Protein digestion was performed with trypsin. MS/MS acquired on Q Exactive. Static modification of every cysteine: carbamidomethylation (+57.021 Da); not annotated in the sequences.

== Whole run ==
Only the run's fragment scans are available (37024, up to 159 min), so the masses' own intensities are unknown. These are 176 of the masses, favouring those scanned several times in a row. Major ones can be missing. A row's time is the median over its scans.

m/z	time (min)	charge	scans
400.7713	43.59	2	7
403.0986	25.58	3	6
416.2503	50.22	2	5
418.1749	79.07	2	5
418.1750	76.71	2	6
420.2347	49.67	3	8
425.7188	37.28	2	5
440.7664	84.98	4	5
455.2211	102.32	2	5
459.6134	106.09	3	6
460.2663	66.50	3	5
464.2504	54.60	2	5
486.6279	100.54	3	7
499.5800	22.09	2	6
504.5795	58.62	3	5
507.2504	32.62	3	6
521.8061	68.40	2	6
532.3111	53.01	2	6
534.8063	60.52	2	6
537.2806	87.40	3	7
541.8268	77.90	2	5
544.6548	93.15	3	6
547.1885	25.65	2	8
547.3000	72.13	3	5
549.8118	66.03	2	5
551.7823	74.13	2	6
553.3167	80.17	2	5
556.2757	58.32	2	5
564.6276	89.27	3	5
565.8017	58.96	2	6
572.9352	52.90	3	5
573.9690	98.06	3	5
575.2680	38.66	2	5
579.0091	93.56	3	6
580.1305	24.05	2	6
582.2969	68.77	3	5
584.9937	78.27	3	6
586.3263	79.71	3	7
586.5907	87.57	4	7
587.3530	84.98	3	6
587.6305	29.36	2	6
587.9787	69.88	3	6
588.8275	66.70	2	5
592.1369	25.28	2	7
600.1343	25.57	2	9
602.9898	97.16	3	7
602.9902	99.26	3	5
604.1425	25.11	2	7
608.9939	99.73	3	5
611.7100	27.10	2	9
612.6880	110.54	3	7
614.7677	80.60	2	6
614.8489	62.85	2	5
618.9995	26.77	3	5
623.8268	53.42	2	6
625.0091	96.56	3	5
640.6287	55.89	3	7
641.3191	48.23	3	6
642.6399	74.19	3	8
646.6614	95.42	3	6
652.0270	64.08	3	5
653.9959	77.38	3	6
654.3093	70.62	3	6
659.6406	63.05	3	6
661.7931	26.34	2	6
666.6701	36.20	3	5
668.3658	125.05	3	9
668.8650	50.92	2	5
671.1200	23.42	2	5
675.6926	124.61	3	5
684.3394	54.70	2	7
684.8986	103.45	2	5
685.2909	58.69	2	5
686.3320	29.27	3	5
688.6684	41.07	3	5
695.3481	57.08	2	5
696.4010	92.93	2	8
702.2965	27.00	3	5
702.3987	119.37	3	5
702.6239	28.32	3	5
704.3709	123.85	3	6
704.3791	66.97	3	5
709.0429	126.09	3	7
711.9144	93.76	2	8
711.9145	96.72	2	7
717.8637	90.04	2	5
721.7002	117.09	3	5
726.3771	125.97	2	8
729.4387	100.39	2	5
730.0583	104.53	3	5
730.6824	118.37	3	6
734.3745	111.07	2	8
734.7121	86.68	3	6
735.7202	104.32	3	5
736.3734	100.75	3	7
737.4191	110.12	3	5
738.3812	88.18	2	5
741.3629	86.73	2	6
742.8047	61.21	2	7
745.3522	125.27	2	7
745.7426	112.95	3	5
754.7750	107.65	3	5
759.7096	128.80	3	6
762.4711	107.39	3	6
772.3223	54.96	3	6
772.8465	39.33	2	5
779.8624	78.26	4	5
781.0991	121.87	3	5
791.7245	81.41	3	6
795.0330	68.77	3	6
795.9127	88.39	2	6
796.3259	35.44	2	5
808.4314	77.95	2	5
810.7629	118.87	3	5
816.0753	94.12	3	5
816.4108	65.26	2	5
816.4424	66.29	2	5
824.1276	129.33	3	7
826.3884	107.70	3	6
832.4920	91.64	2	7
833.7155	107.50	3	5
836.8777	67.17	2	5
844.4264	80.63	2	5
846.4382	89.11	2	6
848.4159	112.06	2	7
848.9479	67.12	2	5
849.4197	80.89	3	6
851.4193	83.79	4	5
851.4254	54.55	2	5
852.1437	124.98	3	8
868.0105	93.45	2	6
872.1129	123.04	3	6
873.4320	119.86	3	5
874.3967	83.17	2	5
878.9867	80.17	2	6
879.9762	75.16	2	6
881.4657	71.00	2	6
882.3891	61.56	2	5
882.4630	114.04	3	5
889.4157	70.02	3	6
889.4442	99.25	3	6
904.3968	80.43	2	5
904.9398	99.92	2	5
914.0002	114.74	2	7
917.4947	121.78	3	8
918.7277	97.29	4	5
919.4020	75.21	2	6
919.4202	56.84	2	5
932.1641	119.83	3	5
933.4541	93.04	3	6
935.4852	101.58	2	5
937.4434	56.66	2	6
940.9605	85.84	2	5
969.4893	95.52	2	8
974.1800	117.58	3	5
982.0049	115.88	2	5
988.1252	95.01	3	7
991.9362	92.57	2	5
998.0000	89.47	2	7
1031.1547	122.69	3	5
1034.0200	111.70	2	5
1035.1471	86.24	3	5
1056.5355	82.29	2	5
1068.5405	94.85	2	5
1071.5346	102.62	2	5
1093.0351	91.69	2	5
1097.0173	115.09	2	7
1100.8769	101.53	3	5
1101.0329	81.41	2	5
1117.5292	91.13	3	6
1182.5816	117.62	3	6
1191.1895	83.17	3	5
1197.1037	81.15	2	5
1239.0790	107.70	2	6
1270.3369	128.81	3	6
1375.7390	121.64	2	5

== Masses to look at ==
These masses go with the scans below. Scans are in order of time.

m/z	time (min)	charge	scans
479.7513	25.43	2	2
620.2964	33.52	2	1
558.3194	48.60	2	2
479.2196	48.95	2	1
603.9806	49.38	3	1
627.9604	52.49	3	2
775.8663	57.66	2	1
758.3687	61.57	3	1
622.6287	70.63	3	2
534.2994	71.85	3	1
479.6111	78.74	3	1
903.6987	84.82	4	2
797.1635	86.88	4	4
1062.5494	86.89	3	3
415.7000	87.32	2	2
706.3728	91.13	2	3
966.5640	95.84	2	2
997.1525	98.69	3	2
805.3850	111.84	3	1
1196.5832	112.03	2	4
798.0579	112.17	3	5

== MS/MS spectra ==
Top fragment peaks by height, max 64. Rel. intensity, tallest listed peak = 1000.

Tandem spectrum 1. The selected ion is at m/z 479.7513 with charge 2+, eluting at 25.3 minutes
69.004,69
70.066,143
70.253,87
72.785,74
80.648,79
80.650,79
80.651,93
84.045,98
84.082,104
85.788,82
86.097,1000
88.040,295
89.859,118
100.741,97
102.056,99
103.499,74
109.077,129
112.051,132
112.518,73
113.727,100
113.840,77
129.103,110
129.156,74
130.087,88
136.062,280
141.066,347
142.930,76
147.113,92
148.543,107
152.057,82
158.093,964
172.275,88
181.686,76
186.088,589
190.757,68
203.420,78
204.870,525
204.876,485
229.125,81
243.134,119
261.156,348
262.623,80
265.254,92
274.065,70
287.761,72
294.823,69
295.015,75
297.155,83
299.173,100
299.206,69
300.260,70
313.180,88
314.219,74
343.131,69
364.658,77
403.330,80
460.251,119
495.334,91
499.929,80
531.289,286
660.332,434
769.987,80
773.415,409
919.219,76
Sequence: NALEAAQNK (0.90)
Explained peaks:
84.045 → imm E-H2O
84.082 → imm K-NH3
86.097 → imm L/I
102.056 → imm E
129.103 → y1-H2O
130.087 → y1-NH3
147.113 → y1
158.093 → a2
186.088 → b2
243.134 → int. LE
261.156 → y2
299.173 → b3
460.251 → y4
531.289 → y5
660.332 → y6
773.415 → y7

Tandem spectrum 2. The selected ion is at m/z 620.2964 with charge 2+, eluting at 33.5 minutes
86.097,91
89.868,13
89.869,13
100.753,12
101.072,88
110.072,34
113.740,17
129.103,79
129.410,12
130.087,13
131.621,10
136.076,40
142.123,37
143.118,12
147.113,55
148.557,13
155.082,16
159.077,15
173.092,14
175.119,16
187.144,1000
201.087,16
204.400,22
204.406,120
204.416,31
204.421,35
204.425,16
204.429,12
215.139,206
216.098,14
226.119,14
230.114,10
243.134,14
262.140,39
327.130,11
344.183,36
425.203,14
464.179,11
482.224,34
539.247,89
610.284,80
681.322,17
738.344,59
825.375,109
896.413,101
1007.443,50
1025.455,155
Sequence: TIEASGAAGGYDK (0.99)
Explained peaks:
86.097 → imm L/I
129.103 → y1-H2O
130.087 → y1-NH3
136.076 → imm Y
147.113 → y1
159.077 → int. AS
173.092 → int. EA-CO
187.144 → a2
201.087 → int. EA
215.139 → b2
216.098 → int. ASG
243.134 → int. IE
262.140 → y2
344.183 → b3
425.203 → y3
482.224 → y4
539.247 → y5
610.284 → y6
681.322 → y7
738.344 → y8
825.375 → y9
896.413 → y10
1007.443 → y11-H2O
1025.455 → y11

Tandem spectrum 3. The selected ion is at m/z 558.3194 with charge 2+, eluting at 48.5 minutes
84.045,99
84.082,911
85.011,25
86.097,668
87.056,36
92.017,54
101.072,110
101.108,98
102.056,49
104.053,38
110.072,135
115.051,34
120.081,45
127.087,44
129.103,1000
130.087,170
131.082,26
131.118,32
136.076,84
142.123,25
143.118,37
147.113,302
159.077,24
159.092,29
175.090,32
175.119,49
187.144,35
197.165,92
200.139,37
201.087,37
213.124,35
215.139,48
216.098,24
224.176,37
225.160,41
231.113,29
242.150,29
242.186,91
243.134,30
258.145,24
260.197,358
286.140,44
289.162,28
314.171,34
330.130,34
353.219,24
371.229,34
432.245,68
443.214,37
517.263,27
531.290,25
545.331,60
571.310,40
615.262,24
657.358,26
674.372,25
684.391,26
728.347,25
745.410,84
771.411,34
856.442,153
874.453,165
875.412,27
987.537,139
Sequence: KLEAEIGDLK (0.99)
Explained peaks:
84.045 → imm E-H2O
84.082 → imm K-NH3
86.097 → imm L/I
101.108 → a1
102.056 → imm E
129.103 → y1-H2O
130.087 → y1-NH3
147.113 → y1
201.087 → int. EA
215.139 → int. LE-CO
224.176 → b2-H2O
225.160 → b2-NH3
242.186 → b2
243.134 → int. LE
260.197 → y2
286.140 → int. IGD
314.171 → int. LEA
330.130 → int. EAE
353.219 → b3-H2O
371.229 → b3
432.245 → y4
443.214 → int. LEAE
545.331 → y5
571.310 → b5
674.372 → y6
684.391 → b6
745.410 → y7
856.442 → b8
874.453 → y8
987.537 → y9

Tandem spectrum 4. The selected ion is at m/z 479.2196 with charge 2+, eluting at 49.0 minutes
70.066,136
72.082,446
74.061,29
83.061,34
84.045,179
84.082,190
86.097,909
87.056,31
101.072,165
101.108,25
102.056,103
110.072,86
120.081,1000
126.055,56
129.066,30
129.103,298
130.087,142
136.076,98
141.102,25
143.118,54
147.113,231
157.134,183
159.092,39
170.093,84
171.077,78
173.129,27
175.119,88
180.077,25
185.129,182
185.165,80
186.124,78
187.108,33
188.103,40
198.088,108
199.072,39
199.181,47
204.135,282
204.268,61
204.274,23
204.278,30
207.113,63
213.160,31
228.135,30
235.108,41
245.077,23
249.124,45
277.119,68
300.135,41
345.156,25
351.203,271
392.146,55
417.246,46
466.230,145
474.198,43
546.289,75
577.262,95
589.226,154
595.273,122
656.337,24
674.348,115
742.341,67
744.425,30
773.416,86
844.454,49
Sequence: QSFEDFGK (0.99)
Explained peaks:
84.045 → imm E-H2O
84.082 → imm K-NH3
101.072 → a1
101.108 → imm K
102.056 → imm E
120.081 → imm F
129.103 → y1-H2O
130.087 → y1-NH3
147.113 → y1
186.124 → y2-H2O
187.108 → y2-NH3
188.103 → a2
198.088 → b2-H2O
199.072 → b2-NH3
204.135 → y2
345.156 → b3-H2O
351.203 → y3
392.146 → int. FED
466.230 → y4
474.198 → b4-H2O
577.262 → y5-H2O
589.226 → b5-H2O
595.273 → y5
742.341 → y6

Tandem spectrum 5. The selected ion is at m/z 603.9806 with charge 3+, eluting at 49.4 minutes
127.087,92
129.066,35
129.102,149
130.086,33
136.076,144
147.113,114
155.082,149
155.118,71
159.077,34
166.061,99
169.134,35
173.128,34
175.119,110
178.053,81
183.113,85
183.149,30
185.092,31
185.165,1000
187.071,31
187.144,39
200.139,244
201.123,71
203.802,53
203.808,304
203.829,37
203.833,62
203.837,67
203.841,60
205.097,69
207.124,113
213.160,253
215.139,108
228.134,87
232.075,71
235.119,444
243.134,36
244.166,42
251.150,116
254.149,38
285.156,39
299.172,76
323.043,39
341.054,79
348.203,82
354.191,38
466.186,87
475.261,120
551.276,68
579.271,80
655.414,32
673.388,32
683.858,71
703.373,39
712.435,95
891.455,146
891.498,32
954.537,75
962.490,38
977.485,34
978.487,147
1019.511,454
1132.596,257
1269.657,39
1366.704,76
Sequence: VIACPHLGASTVEAQTR (0.99)
Explained peaks:
175.119 → y1
185.165 → a2
213.160 → b2
348.203 → int. PHL
466.186 → int. ACPH
475.261 → y4
683.858 → y13++
703.373 → y6
891.455 → y8
962.490 → y9
1019.511 → y10
1132.596 → y11
1269.657 → y12
1366.704 → y13

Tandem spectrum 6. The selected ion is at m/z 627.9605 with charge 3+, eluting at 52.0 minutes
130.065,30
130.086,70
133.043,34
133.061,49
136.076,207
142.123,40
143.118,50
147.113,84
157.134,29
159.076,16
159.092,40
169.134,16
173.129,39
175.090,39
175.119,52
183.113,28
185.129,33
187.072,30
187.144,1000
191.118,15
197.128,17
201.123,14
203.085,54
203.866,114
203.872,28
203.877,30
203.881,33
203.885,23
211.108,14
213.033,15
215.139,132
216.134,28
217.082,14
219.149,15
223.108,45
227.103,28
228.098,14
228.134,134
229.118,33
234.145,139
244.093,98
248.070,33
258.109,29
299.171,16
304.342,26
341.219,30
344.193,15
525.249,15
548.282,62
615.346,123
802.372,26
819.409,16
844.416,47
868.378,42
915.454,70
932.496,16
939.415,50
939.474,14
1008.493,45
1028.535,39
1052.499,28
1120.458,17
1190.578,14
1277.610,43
Sequence: TIDQM[Oxidation]SEEIRDWQSK (0.99)
Explained peaks:
130.086 → y1-NH3
147.113 → y1
159.092 → imm W
187.144 → a2
197.128 → b2-H2O
201.123 → int. ID-CO
215.139 → b2
216.134 → y2-H2O
217.082 → int. SE
229.118 → int. ID
234.145 → y2
244.093 → int. DQ
344.193 → y3-H2O
548.282 → y4
819.409 → y6
868.378 → b14++
932.496 → y7
1190.578 → y9
1277.610 → y10

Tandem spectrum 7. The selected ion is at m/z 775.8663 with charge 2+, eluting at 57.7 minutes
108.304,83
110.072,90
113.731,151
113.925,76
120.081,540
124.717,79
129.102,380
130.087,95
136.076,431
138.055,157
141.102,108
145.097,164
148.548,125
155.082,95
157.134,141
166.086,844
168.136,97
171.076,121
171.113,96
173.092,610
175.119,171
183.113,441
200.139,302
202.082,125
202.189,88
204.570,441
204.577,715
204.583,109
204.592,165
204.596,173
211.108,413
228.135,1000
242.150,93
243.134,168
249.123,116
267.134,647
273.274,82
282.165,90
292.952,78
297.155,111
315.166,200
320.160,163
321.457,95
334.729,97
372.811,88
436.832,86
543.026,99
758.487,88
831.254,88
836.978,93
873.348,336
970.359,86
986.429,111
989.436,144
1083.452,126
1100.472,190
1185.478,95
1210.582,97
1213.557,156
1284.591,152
Sequence: INSYDQNHQIATF (0.99)
Explained peaks:
110.072 → imm H
120.081 → imm F
136.076 → imm Y
145.097 → int. AT-CO
155.082 → int. AT-H2O
166.086 → y1
173.092 → int. AT
200.139 → a2
202.082 → int. NS
211.108 → b2-NH3
228.135 → b2
242.150 → int. QI
249.123 → y2-H2O
267.134 → y2
297.155 → b3-H2O
315.166 → b3
320.160 → y3-H2O
1083.452 → b9-NH3
1100.472 → b9
1213.557 → b10
1284.591 → b11

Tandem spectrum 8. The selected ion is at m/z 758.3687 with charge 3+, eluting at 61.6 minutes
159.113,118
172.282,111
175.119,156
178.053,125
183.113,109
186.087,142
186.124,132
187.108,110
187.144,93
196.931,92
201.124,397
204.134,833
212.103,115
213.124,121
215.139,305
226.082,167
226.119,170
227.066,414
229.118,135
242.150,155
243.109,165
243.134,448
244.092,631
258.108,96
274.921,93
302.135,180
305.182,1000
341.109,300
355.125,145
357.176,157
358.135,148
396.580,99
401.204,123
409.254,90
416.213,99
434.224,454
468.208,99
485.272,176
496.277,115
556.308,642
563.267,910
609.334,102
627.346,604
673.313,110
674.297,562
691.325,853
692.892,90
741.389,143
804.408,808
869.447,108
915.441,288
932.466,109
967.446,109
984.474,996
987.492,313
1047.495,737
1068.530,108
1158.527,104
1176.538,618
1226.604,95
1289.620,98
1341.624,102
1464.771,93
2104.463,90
Sequence: KNLEAANQDLEDQIQEETGK (0.99)
Explained peaks:
186.087 → int. AN
186.124 → y2-H2O
187.108 → y2-NH3
201.124 → int. DL-CO
204.134 → y2
215.139 → int. LE-CO
226.119 → b2-NH3
229.118 → int. DL
242.150 → int. QI
243.109 → int. NQ
243.134 → int. LE
244.092 → int. QD
258.108 → int. QE
305.182 → y3
357.176 → int. NLE
358.135 → int. NQD
416.213 → y4-H2O
434.224 → y4
485.272 → b4
556.308 → b5
563.267 → y5
609.334 → b6-H2O
627.346 → b6
673.313 → y6-H2O
674.297 → y6-NH3
691.325 → y6
741.389 → b7
804.408 → y7
869.447 → b8
915.441 → y8-NH3
932.466 → y8
967.446 → b9-NH3
984.474 → b9
1047.495 → y9
1158.527 → y10-H2O
1176.538 → y10
1226.604 → b11
1289.620 → y11
1341.624 → b12

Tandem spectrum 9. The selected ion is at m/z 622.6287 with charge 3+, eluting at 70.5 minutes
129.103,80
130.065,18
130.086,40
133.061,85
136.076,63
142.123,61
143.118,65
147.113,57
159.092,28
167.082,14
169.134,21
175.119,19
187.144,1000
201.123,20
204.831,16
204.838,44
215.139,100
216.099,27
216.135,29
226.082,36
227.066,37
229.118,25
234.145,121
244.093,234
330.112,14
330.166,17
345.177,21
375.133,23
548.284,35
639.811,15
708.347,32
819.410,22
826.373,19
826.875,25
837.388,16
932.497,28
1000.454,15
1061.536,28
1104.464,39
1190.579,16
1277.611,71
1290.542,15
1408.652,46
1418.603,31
Compared with scan 6, the neutral mass is about 16.00 Da lighter. The peaks in common include scan 6's b2, y1, y2, y4, y6, y7, y9 and y10.
Sequence: TIDQMSEEIRDWQSK (0.99)
Explained peaks:
129.103 → y1-H2O
130.086 → y1-NH3
147.113 → y1
159.092 → imm W
187.144 → a2
201.123 → int. ID-CO
215.139 → b2
216.099 → int. QS
216.135 → y2-H2O
229.118 → int. ID
234.145 → y2
244.093 → int. DQ
330.166 → b3
345.177 → y3-NH3
375.133 → int. DQM
548.284 → y4
819.410 → y6
826.373 → y13++
826.875 → y13++ isotope
932.497 → y7
1061.536 → y8
1190.579 → y9
1277.611 → y10
1408.652 → y11

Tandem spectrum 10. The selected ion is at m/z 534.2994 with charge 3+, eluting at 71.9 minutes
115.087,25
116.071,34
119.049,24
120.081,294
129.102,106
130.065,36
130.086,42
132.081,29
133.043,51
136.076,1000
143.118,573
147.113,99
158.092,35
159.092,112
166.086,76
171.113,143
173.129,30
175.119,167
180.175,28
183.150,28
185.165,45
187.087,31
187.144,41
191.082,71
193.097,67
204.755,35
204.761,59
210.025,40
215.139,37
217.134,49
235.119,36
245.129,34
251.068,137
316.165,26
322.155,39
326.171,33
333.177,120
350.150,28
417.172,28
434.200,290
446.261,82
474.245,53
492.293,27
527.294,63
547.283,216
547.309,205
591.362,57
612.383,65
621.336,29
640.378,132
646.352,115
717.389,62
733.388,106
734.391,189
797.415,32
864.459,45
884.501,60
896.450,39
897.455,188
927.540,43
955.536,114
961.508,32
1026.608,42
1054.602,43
Sequence: IREQLPFAVIGSDR (0.99)
Explained peaks:
120.081 → imm F
158.092 → y1-NH3
175.119 → y1
316.165 → int. PFA
417.172 → y4-NH3
434.200 → y4
527.294 → b4
547.283 → y5
612.383 → a5
640.378 → b5
646.352 → y6
717.389 → y7
864.459 → y8
884.501 → b7
927.540 → a8
955.536 → b8
961.508 → y9
1026.608 → a9
1054.602 → b9
Likely co-fragmented peptide: GLYWTLGEK (2+), giving y1 147.113, b2 171.113, y3 333.177, y4 446.261, y5 547.309, y6 733.388, b6 734.391, y7 896.450

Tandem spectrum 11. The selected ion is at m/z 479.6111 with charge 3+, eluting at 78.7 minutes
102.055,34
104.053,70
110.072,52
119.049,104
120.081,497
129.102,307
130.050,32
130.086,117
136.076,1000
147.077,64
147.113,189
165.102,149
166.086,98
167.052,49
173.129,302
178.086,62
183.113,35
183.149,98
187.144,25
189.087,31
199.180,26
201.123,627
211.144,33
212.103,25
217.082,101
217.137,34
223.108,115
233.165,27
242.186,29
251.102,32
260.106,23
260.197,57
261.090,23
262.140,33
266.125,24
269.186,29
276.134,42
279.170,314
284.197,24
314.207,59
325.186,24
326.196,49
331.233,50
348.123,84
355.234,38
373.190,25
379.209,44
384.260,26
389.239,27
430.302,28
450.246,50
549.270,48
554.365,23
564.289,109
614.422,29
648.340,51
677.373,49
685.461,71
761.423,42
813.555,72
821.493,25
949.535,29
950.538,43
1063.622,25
Sequence: YSEMIKAALVALK (0.99)
Explained peaks:
102.055 → imm E
104.053 → imm M
129.102 → y1-H2O
130.086 → y1-NH3
136.076 → imm Y
147.113 → y1
223.108 → a2
242.186 → y2-H2O
251.102 → b2
260.197 → y2
284.197 → int. ALV
314.207 → y3-NH3
331.233 → y3
348.123 → int. SEM
355.234 → int. AALV
384.260 → int. IKAA
430.302 → y4
614.422 → y6
685.461 → y7
813.555 → y8
Likely co-fragmented peptide: HGALANILVCLEK (3+), giving b3 266.125, b4 379.209, y3 389.239, b5 450.246, y4 549.270, b6 564.289, y5 648.340, b7 677.373, y6 761.423

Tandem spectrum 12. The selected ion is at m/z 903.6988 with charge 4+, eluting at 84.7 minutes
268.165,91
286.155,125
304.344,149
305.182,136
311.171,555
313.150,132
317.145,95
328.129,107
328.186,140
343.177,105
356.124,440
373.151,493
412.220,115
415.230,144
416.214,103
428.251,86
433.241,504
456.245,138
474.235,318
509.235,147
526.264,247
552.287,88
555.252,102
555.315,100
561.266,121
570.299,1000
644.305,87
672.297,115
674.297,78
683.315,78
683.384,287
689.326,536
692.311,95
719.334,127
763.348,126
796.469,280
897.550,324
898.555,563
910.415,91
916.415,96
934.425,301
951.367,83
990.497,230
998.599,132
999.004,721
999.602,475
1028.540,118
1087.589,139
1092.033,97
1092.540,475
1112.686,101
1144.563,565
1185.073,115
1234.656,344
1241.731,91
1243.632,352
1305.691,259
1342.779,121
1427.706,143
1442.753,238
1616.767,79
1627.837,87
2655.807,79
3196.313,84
Sequence: SGAPVNYSTGPIVWGEPGTNGQHAFYQLIHQGTK (0.99)
Explained peaks:
268.165 → int. APV
286.155 → int. VW
305.182 → y3
311.171 → int. PVN
313.150 → b4
343.177 → int. VWG
373.151 → int. WGE
412.220 → b5
415.230 → y4-H2O
416.214 → y4-NH3
433.241 → y4
474.235 → int. PVNY
509.235 → b6-NH3
526.264 → b6
552.287 → y5-H2O
555.252 → int. PGTNGQ
561.266 → int. PVNYS
570.299 → y5
672.297 → b7-NH3
683.384 → y6
689.326 → b7
796.469 → y7
916.415 → b10-H2O
934.425 → b10
990.497 → y18-NH3++
999.004 → y18++
1087.589 → y9
1092.033 → y20++
1144.563 → b12
1185.073 → y21++
1234.656 → y10
1243.632 → b13
1305.691 → y11
1442.753 → y12
1627.837 → y14

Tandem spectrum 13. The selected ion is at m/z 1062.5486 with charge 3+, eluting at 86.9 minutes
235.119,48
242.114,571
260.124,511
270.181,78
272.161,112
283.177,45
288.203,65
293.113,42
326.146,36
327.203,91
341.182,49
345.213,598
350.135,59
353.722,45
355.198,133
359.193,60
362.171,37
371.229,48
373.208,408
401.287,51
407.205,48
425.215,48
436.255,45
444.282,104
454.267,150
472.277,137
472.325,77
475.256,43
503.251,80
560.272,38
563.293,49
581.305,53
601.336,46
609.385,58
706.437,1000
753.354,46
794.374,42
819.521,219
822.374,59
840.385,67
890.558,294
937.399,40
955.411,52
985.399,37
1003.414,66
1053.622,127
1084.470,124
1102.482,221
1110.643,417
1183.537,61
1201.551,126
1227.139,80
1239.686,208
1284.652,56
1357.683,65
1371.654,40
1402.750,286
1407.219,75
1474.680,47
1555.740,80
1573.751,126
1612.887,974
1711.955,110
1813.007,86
Sequence: TTGIVFDSGDGVSHTVPIYEGYALPHAILR (0.99)
Explained peaks:
235.119 → int. PH
242.114 → b3-H2O
260.124 → b3
270.181 → int. GIV
272.161 → int. TGI
288.203 → y2
293.113 → int. YE
326.146 → int. SHT
345.213 → a4
350.135 → int. FDS
353.722 → y6++
355.198 → b4-H2O
362.171 → int. VFD
371.229 → int. TGIV
373.208 → b4
401.287 → y3
425.215 → int. VSHT
444.282 → a5
454.267 → b5-H2O
472.277 → b5
472.325 → y4
475.256 → int. IVFD
503.251 → int. PIYE
560.272 → int. PIYEG
601.336 → b6-H2O
609.385 → y5
706.437 → y6
819.521 → y7
890.558 → y8
1053.622 → y9
1110.643 → y10
1239.686 → y11
1402.750 → y12
1407.219 → y26++
1474.680 → b15
1555.740 → b16-H2O
1573.751 → b16
1612.887 → y14
1711.955 → y15
1813.007 → y16

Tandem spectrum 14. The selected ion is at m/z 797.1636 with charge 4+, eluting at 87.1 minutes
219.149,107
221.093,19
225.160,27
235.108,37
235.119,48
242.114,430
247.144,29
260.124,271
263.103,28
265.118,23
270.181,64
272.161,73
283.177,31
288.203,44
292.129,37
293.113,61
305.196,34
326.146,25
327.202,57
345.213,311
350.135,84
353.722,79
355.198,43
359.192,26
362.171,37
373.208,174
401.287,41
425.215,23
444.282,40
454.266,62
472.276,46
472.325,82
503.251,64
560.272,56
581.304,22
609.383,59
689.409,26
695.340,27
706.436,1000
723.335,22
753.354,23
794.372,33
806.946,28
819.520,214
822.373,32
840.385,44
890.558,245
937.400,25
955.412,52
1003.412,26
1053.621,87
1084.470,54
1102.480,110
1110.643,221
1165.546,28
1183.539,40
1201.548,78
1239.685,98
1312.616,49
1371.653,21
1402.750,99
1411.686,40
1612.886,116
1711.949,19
The same neutral mass as scan 13, in a different charge state and at about the same time. Shared peaks include that scan's y7, y8, y9, y10, y11, y12, y14 and y15.
Sequence: TTGIVFDSGDGVSHTVPIYEGYALPHAILR (0.99)
Explained peaks:
219.149 → int. VF-CO
221.093 → int. GY
235.108 → int. YA
235.119 → int. PH
242.114 → b3-H2O
247.144 → int. VF
260.124 → b3
263.103 → int. FD
265.118 → int. YE-CO
270.181 → int. GIV
272.161 → int. TGI
288.203 → y2
292.129 → int. GYA
293.113 → int. YE
305.196 → y5++
326.146 → int. SHT
345.213 → a4
350.135 → int. FDS
353.722 → y6++
355.198 → b4-H2O
362.171 → int. VFD
373.208 → b4
401.287 → y3
425.215 → int. VSHT
444.282 → a5
454.266 → b5-H2O
472.276 → b5
472.325 → y4
503.251 → int. PIYE
560.272 → int. PIYEG
609.383 → y5
689.409 → y6-NH3
706.436 → y6
723.335 → int. PIYEGY
806.946 → y14++
819.520 → y7
890.558 → y8
1053.621 → y9
1110.643 → y10
1239.685 → y11
1402.750 → y12
1612.886 → y14
1711.949 → y15

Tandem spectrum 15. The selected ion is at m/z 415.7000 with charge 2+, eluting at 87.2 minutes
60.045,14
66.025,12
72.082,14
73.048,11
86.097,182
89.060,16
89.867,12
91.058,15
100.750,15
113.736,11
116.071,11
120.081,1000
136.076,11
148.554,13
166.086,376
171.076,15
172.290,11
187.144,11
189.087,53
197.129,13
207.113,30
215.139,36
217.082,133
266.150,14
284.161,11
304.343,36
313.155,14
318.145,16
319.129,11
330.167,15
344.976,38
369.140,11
Sequence: SEITSFF (0.85)
Explained peaks:
60.045 → a1
86.097 → imm L/I
120.081 → imm F
166.086 → y1
187.144 → int. IT-CO
189.087 → a2
197.129 → int. IT-H2O
215.139 → int. IT
217.082 → b2
313.155 → y2
330.167 → b3

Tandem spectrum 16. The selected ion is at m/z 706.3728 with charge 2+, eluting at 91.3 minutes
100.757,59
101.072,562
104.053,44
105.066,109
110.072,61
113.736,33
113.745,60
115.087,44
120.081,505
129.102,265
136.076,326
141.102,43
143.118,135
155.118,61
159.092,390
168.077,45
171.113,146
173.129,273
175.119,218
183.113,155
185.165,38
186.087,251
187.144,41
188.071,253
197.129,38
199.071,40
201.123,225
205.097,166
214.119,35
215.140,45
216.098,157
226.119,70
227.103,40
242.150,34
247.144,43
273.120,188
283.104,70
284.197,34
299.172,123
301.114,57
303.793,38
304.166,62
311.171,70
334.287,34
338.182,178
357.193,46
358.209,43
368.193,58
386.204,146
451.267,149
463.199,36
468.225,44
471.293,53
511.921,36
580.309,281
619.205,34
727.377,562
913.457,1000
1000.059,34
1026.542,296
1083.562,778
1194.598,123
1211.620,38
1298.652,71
Sequence: LSQGLWFELYR (0.99)
Explained peaks:
101.072 → imm Q
120.081 → imm F
136.076 → imm Y
143.118 → int. GL-CO
159.092 → imm W
171.113 → int. GL
173.129 → a2
175.119 → y1
183.113 → b2-H2O
186.087 → int. QG
201.123 → b2
216.098 → int. SQ
273.120 → int. SQG
299.172 → int. QGL
311.171 → b3-H2O
338.182 → y2
357.193 → int. GLW
358.209 → a4
368.193 → b4-H2O
386.204 → b4
451.267 → y3
463.199 → int. WFE
580.309 → y4
727.377 → y5
913.457 → y6
1026.542 → y7
1083.562 → y8
1194.598 → y9-NH3
1211.620 → y9
1298.652 → y10

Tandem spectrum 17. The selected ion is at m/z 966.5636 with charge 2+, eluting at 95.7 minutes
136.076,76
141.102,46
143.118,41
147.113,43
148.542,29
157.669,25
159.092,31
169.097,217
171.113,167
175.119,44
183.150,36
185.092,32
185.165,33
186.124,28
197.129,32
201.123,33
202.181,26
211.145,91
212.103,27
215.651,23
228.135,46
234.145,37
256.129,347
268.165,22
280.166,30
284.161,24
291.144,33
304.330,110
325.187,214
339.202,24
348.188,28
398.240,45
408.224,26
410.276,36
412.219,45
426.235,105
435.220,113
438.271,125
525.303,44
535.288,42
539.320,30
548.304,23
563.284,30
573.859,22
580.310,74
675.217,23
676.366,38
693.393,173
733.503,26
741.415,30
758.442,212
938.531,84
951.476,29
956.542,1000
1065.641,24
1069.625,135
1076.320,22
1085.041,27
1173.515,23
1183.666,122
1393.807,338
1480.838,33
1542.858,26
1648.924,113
Sequence: GLIPASPLNIPTPLLSNSK (0.99)
Explained peaks:
141.102 → int. PA-CO
143.118 → a2
147.113 → y1
169.097 → int. PA
171.113 → b2
183.150 → int. IP-CO
185.092 → int. SP
201.123 → int. LS
211.145 → int. IP
228.135 → int. LN
234.145 → y2
256.129 → int. PAS
325.187 → int. PLN
348.188 → y3
412.219 → int. SPLN
426.235 → int. NIPT
435.220 → y4
438.271 → int. PLNI
525.303 → int. PLLSN
539.320 → b6
548.304 → y5
580.310 → int. PASPLN
741.415 → y7-NH3
758.442 → y7
938.531 → y9-H2O
956.542 → y9
1069.625 → y10
1183.666 → y11
1393.807 → y13
1480.838 → y14
1648.924 → y16

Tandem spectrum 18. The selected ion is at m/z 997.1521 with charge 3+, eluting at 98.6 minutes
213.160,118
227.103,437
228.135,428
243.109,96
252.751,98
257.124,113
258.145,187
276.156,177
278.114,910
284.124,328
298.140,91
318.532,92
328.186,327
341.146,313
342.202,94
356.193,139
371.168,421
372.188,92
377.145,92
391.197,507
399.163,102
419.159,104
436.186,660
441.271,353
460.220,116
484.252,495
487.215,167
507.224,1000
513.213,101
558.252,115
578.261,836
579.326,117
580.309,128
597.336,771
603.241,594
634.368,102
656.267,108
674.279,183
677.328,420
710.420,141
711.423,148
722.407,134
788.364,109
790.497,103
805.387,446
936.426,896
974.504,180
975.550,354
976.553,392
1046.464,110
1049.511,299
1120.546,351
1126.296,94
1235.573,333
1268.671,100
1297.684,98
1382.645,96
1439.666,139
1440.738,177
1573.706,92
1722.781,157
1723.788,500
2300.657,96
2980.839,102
Sequence: INQQIISGNLDAPEGGFDALMQVAACEK (0.99)
Explained peaks:
227.103 → int. PE
228.135 → b2
243.109 → int. NQ
257.124 → int. QQ
258.145 → y2-H2O
276.156 → y2
284.124 → int. DAP
298.140 → int. APE
341.146 → int. PEGG
356.193 → b3
371.168 → int. NQQ
372.188 → int. ISGN
377.145 → int. GGFD
419.159 → y3-NH3
436.186 → y3
484.252 → b4
507.224 → y4
578.261 → y5
579.326 → b5-H2O
580.309 → b5-NH3
597.336 → b5
603.241 → int. PEGGFD
677.328 → y6
710.420 → b6
788.364 → y7-NH3
805.387 → y7
936.426 → y8
1049.511 → y9
1120.546 → y10
1235.573 → y11
1382.645 → y12
1439.666 → y13
1722.781 → y16

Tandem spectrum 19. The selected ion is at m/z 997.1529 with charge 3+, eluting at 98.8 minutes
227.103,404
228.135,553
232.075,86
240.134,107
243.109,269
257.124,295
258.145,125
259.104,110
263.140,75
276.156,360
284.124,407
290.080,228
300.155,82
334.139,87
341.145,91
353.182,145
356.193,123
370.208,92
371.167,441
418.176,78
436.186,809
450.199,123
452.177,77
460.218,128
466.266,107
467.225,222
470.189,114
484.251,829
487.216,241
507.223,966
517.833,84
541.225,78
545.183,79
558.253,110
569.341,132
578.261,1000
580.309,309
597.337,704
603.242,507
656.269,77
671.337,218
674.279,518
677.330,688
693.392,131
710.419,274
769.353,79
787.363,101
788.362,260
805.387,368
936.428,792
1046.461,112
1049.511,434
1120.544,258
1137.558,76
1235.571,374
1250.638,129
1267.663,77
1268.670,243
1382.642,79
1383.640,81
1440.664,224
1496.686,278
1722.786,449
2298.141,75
The same precursor as scan 18 and at about the same time. Recurring here: that scan's y6, y7, y8, y9, y10, y11, y12 and y16.
Sequence: INQQIISGNLDAPEGGFDALMQVAACEK (0.99)
Explained peaks:
227.103 → int. PE
228.135 → b2
232.075 → int. AC
243.109 → int. NQ
257.124 → int. QQ
258.145 → y2-H2O
259.104 → int. SGN
276.156 → y2
284.124 → int. DAP
290.080 → int. CE
300.155 → int. LDA
334.139 → int. FDA
341.145 → int. PEGG
356.193 → b3
370.208 → int. QQI
371.167 → int. NQQ
418.176 → y3-H2O
436.186 → y3
467.225 → b4-NH3
484.251 → b4
507.223 → y4
569.341 → a5
578.261 → y5
580.309 → b5-NH3
597.337 → b5
603.242 → int. PEGGFD
677.330 → y6
693.392 → b6-NH3
710.419 → b6
788.362 → y7-NH3
805.387 → y7
936.428 → y8
1049.511 → y9
1120.544 → y10
1235.571 → y11
1250.638 → b12-NH3
1267.663 → b12
1382.642 → y12
1383.640 → y12 isotope
1496.686 → y14
1722.786 → y16

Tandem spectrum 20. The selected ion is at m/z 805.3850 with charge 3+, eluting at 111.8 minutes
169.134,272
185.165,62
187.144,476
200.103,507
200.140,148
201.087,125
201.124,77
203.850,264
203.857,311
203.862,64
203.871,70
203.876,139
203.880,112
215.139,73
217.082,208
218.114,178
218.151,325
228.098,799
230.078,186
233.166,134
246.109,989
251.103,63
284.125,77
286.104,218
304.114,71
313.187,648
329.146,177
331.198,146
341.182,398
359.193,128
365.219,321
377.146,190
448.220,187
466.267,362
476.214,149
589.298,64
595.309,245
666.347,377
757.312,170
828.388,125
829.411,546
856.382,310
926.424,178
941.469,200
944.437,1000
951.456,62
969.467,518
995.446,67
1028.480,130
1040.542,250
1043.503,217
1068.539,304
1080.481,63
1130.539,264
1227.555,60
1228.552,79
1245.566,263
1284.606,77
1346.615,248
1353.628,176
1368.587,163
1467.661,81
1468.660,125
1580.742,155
Sequence: SGTIFDNVLVTDSVDYAETFAK and a sodium ion in place of a proton (+21.982 Da), position not fixed by the fragments (0.90)
Explained peaks:
187.144 → int. TI-CO
200.140 → y2-H2O
201.087 → int. AE
201.124 → y2-NH3
215.139 → int. TI
217.082 → int. TD
218.114 → a3
218.151 → y2
228.098 → b3-H2O
246.109 → b3
286.104 → int. TDS-H2O
304.114 → int. TDS
331.198 → a4
341.182 → b4-H2O
359.193 → b4
365.219 → y3
466.267 → y4
595.309 → y5
666.347 → y6
757.312 → b7
828.388 → a8
829.411 → y7
856.382 → b8
926.424 → y8-H2O
941.469 → a9
944.437 → y8
951.456 → b9-H2O
969.467 → b9
1028.480 → y18++
1040.542 → a10
1043.503 → y9
1068.539 → b10
1130.539 → y10
1227.555 → y11-H2O
1228.552 → y11-H2O isotope
1245.566 → y11
1284.606 → b12
1346.615 → y12
1353.628 → b13-H2O

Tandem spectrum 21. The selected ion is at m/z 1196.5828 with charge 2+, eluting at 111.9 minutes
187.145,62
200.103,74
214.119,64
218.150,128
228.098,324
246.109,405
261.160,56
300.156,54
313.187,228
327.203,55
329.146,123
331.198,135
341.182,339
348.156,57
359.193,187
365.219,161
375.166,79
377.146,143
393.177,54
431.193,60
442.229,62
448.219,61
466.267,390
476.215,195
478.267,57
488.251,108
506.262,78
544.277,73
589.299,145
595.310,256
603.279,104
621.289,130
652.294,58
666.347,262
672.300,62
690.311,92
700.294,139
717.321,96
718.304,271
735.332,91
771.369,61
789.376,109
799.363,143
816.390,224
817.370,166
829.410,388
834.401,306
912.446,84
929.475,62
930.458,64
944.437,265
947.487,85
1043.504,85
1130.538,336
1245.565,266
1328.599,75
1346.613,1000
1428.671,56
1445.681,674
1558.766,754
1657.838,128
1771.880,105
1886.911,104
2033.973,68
Compared with scan 20, this peptide measures about 21.98 Da lighter. The peaks in common include scan 20's y5, y6, y7, y8, y9, y10, y11 and y12. Moved by the same mass: that scan's b7 to 735.332, b8 to 834.401, b9 to 947.487.
Sequence: SGTIFDNVLVTDSVDYAETFAK (0.99)
Explained peaks:
214.119 → int. NV
218.150 → y2
228.098 → b3-H2O
246.109 → b3
261.160 → int. IF
327.203 → int. NVL
329.146 → int. DNV
331.198 → a4
341.182 → b4-H2O
359.193 → b4
365.219 → y3
377.146 → int. FDN
442.229 → int. DNVL
466.267 → y4
476.215 → int. FDNV
478.267 → a5
488.251 → b5-H2O
506.262 → b5
595.310 → y5
603.279 → b6-H2O
621.289 → b6
666.347 → y6
717.321 → b7-H2O
718.304 → b7-NH3
735.332 → b7
771.369 → y14-NH3++
816.390 → b8-H2O
817.370 → b8-NH3
829.410 → y7
834.401 → b8
929.475 → b9-H2O
930.458 → b9-NH3
944.437 → y8
947.487 → b9
1043.504 → y9
1130.538 → y10
1245.565 → y11
1328.599 → y12-H2O
1346.613 → y12
1445.681 → y13
1558.766 → y14
1657.838 → y15
1771.880 → y16
1886.911 → y17
2033.973 → y18

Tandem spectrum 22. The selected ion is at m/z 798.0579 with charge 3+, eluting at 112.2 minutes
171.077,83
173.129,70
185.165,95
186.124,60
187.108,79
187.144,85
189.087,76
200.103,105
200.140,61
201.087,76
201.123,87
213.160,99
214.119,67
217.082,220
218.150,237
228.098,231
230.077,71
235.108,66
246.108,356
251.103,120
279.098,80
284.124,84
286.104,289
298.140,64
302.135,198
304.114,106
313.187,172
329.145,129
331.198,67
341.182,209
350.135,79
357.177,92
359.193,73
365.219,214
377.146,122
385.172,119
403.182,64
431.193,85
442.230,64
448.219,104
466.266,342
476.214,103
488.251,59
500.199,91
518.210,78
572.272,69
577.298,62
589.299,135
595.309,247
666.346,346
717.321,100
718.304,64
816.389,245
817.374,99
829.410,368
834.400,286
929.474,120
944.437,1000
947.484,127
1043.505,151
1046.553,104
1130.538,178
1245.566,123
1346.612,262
The same neutral mass as scan 21, at another charge and at about the same time. Shared peaks include that scan's y5, y6, y7, y8, y9, y10, y11 and y12.
Sequence: SGTIFDNVLVTDSVDYAETFAK (0.99)
Explained peaks:
185.165 → int. VL-CO
186.124 → int. NV-CO
187.108 → int. SV
189.087 → int. TD-CO
200.140 → y2-H2O
201.087 → int. AE
201.123 → y2-NH3
213.160 → int. VL
214.119 → int. NV
217.082 → int. TD
218.150 → y2
228.098 → b3-H2O
230.077 → int. DN
235.108 → int. YA
246.108 → b3
251.103 → int. DY-CO
279.098 → int. DY
284.124 → int. DSV-H2O
286.104 → int. TDS-H2O
302.135 → int. DSV
304.114 → int. TDS
329.145 → int. DNV
331.198 → a4
341.182 → b4-H2O
350.135 → int. DYA
359.193 → b4
365.219 → y3
377.146 → int. FDN
403.182 → int. VTDS
442.230 → int. DNVL
466.266 → y4
476.214 → int. FDNV
488.251 → b5-H2O
577.298 → y5-H2O
595.309 → y5
666.346 → y6
717.321 → b7-H2O
718.304 → b7-NH3
816.389 → b8-H2O
817.374 → b8-NH3
829.410 → y7
834.400 → b8
929.474 → b9-H2O
944.437 → y8
947.484 → b9
1043.505 → y9
1046.553 → b10
1130.538 → y10
1245.566 → y11
1346.612 → y12

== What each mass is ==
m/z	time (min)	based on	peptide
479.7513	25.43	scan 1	NALEAAQNK
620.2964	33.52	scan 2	TIEASGAAGGYDK
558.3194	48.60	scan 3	KLEAEIGDLK
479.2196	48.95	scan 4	QSFEDFGK
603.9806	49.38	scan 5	VIACPHLGASTVEAQTR
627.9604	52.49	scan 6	TIDQM[Oxidation]SEEIRDWQSK
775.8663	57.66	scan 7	INSYDQNHQIATF
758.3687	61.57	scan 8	KNLEAANQDLEDQIQEETGK
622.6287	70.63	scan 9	TIDQMSEEIRDWQSK
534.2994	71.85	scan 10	IREQLPFAVIGSDR
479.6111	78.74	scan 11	YSEMIKAALVALK
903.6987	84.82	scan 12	SGAPVNYSTGPIVWGEPGTNGQHAFYQLIHQGTK
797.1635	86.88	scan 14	TTGIVFDSGDGVSHTVPIYEGYALPHAILR
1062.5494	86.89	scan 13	TTGIVFDSGDGVSHTVPIYEGYALPHAILR
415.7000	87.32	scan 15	SEITSFF
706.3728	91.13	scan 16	LSQGLWFELYR
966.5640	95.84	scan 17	GLIPASPLNIPTPLLSNSK
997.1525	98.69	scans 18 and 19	INQQIISGNLDAPEGGFDALMQVAACEK
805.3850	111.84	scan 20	SGTIFDNVLVTDSVDYAETFAK, carrying a sodium ion in place of a proton (+21.982 Da) at an undetermined site
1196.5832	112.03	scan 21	SGTIFDNVLVTDSVDYAETFAK
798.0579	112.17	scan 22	SGTIFDNVLVTDSVDYAETFAK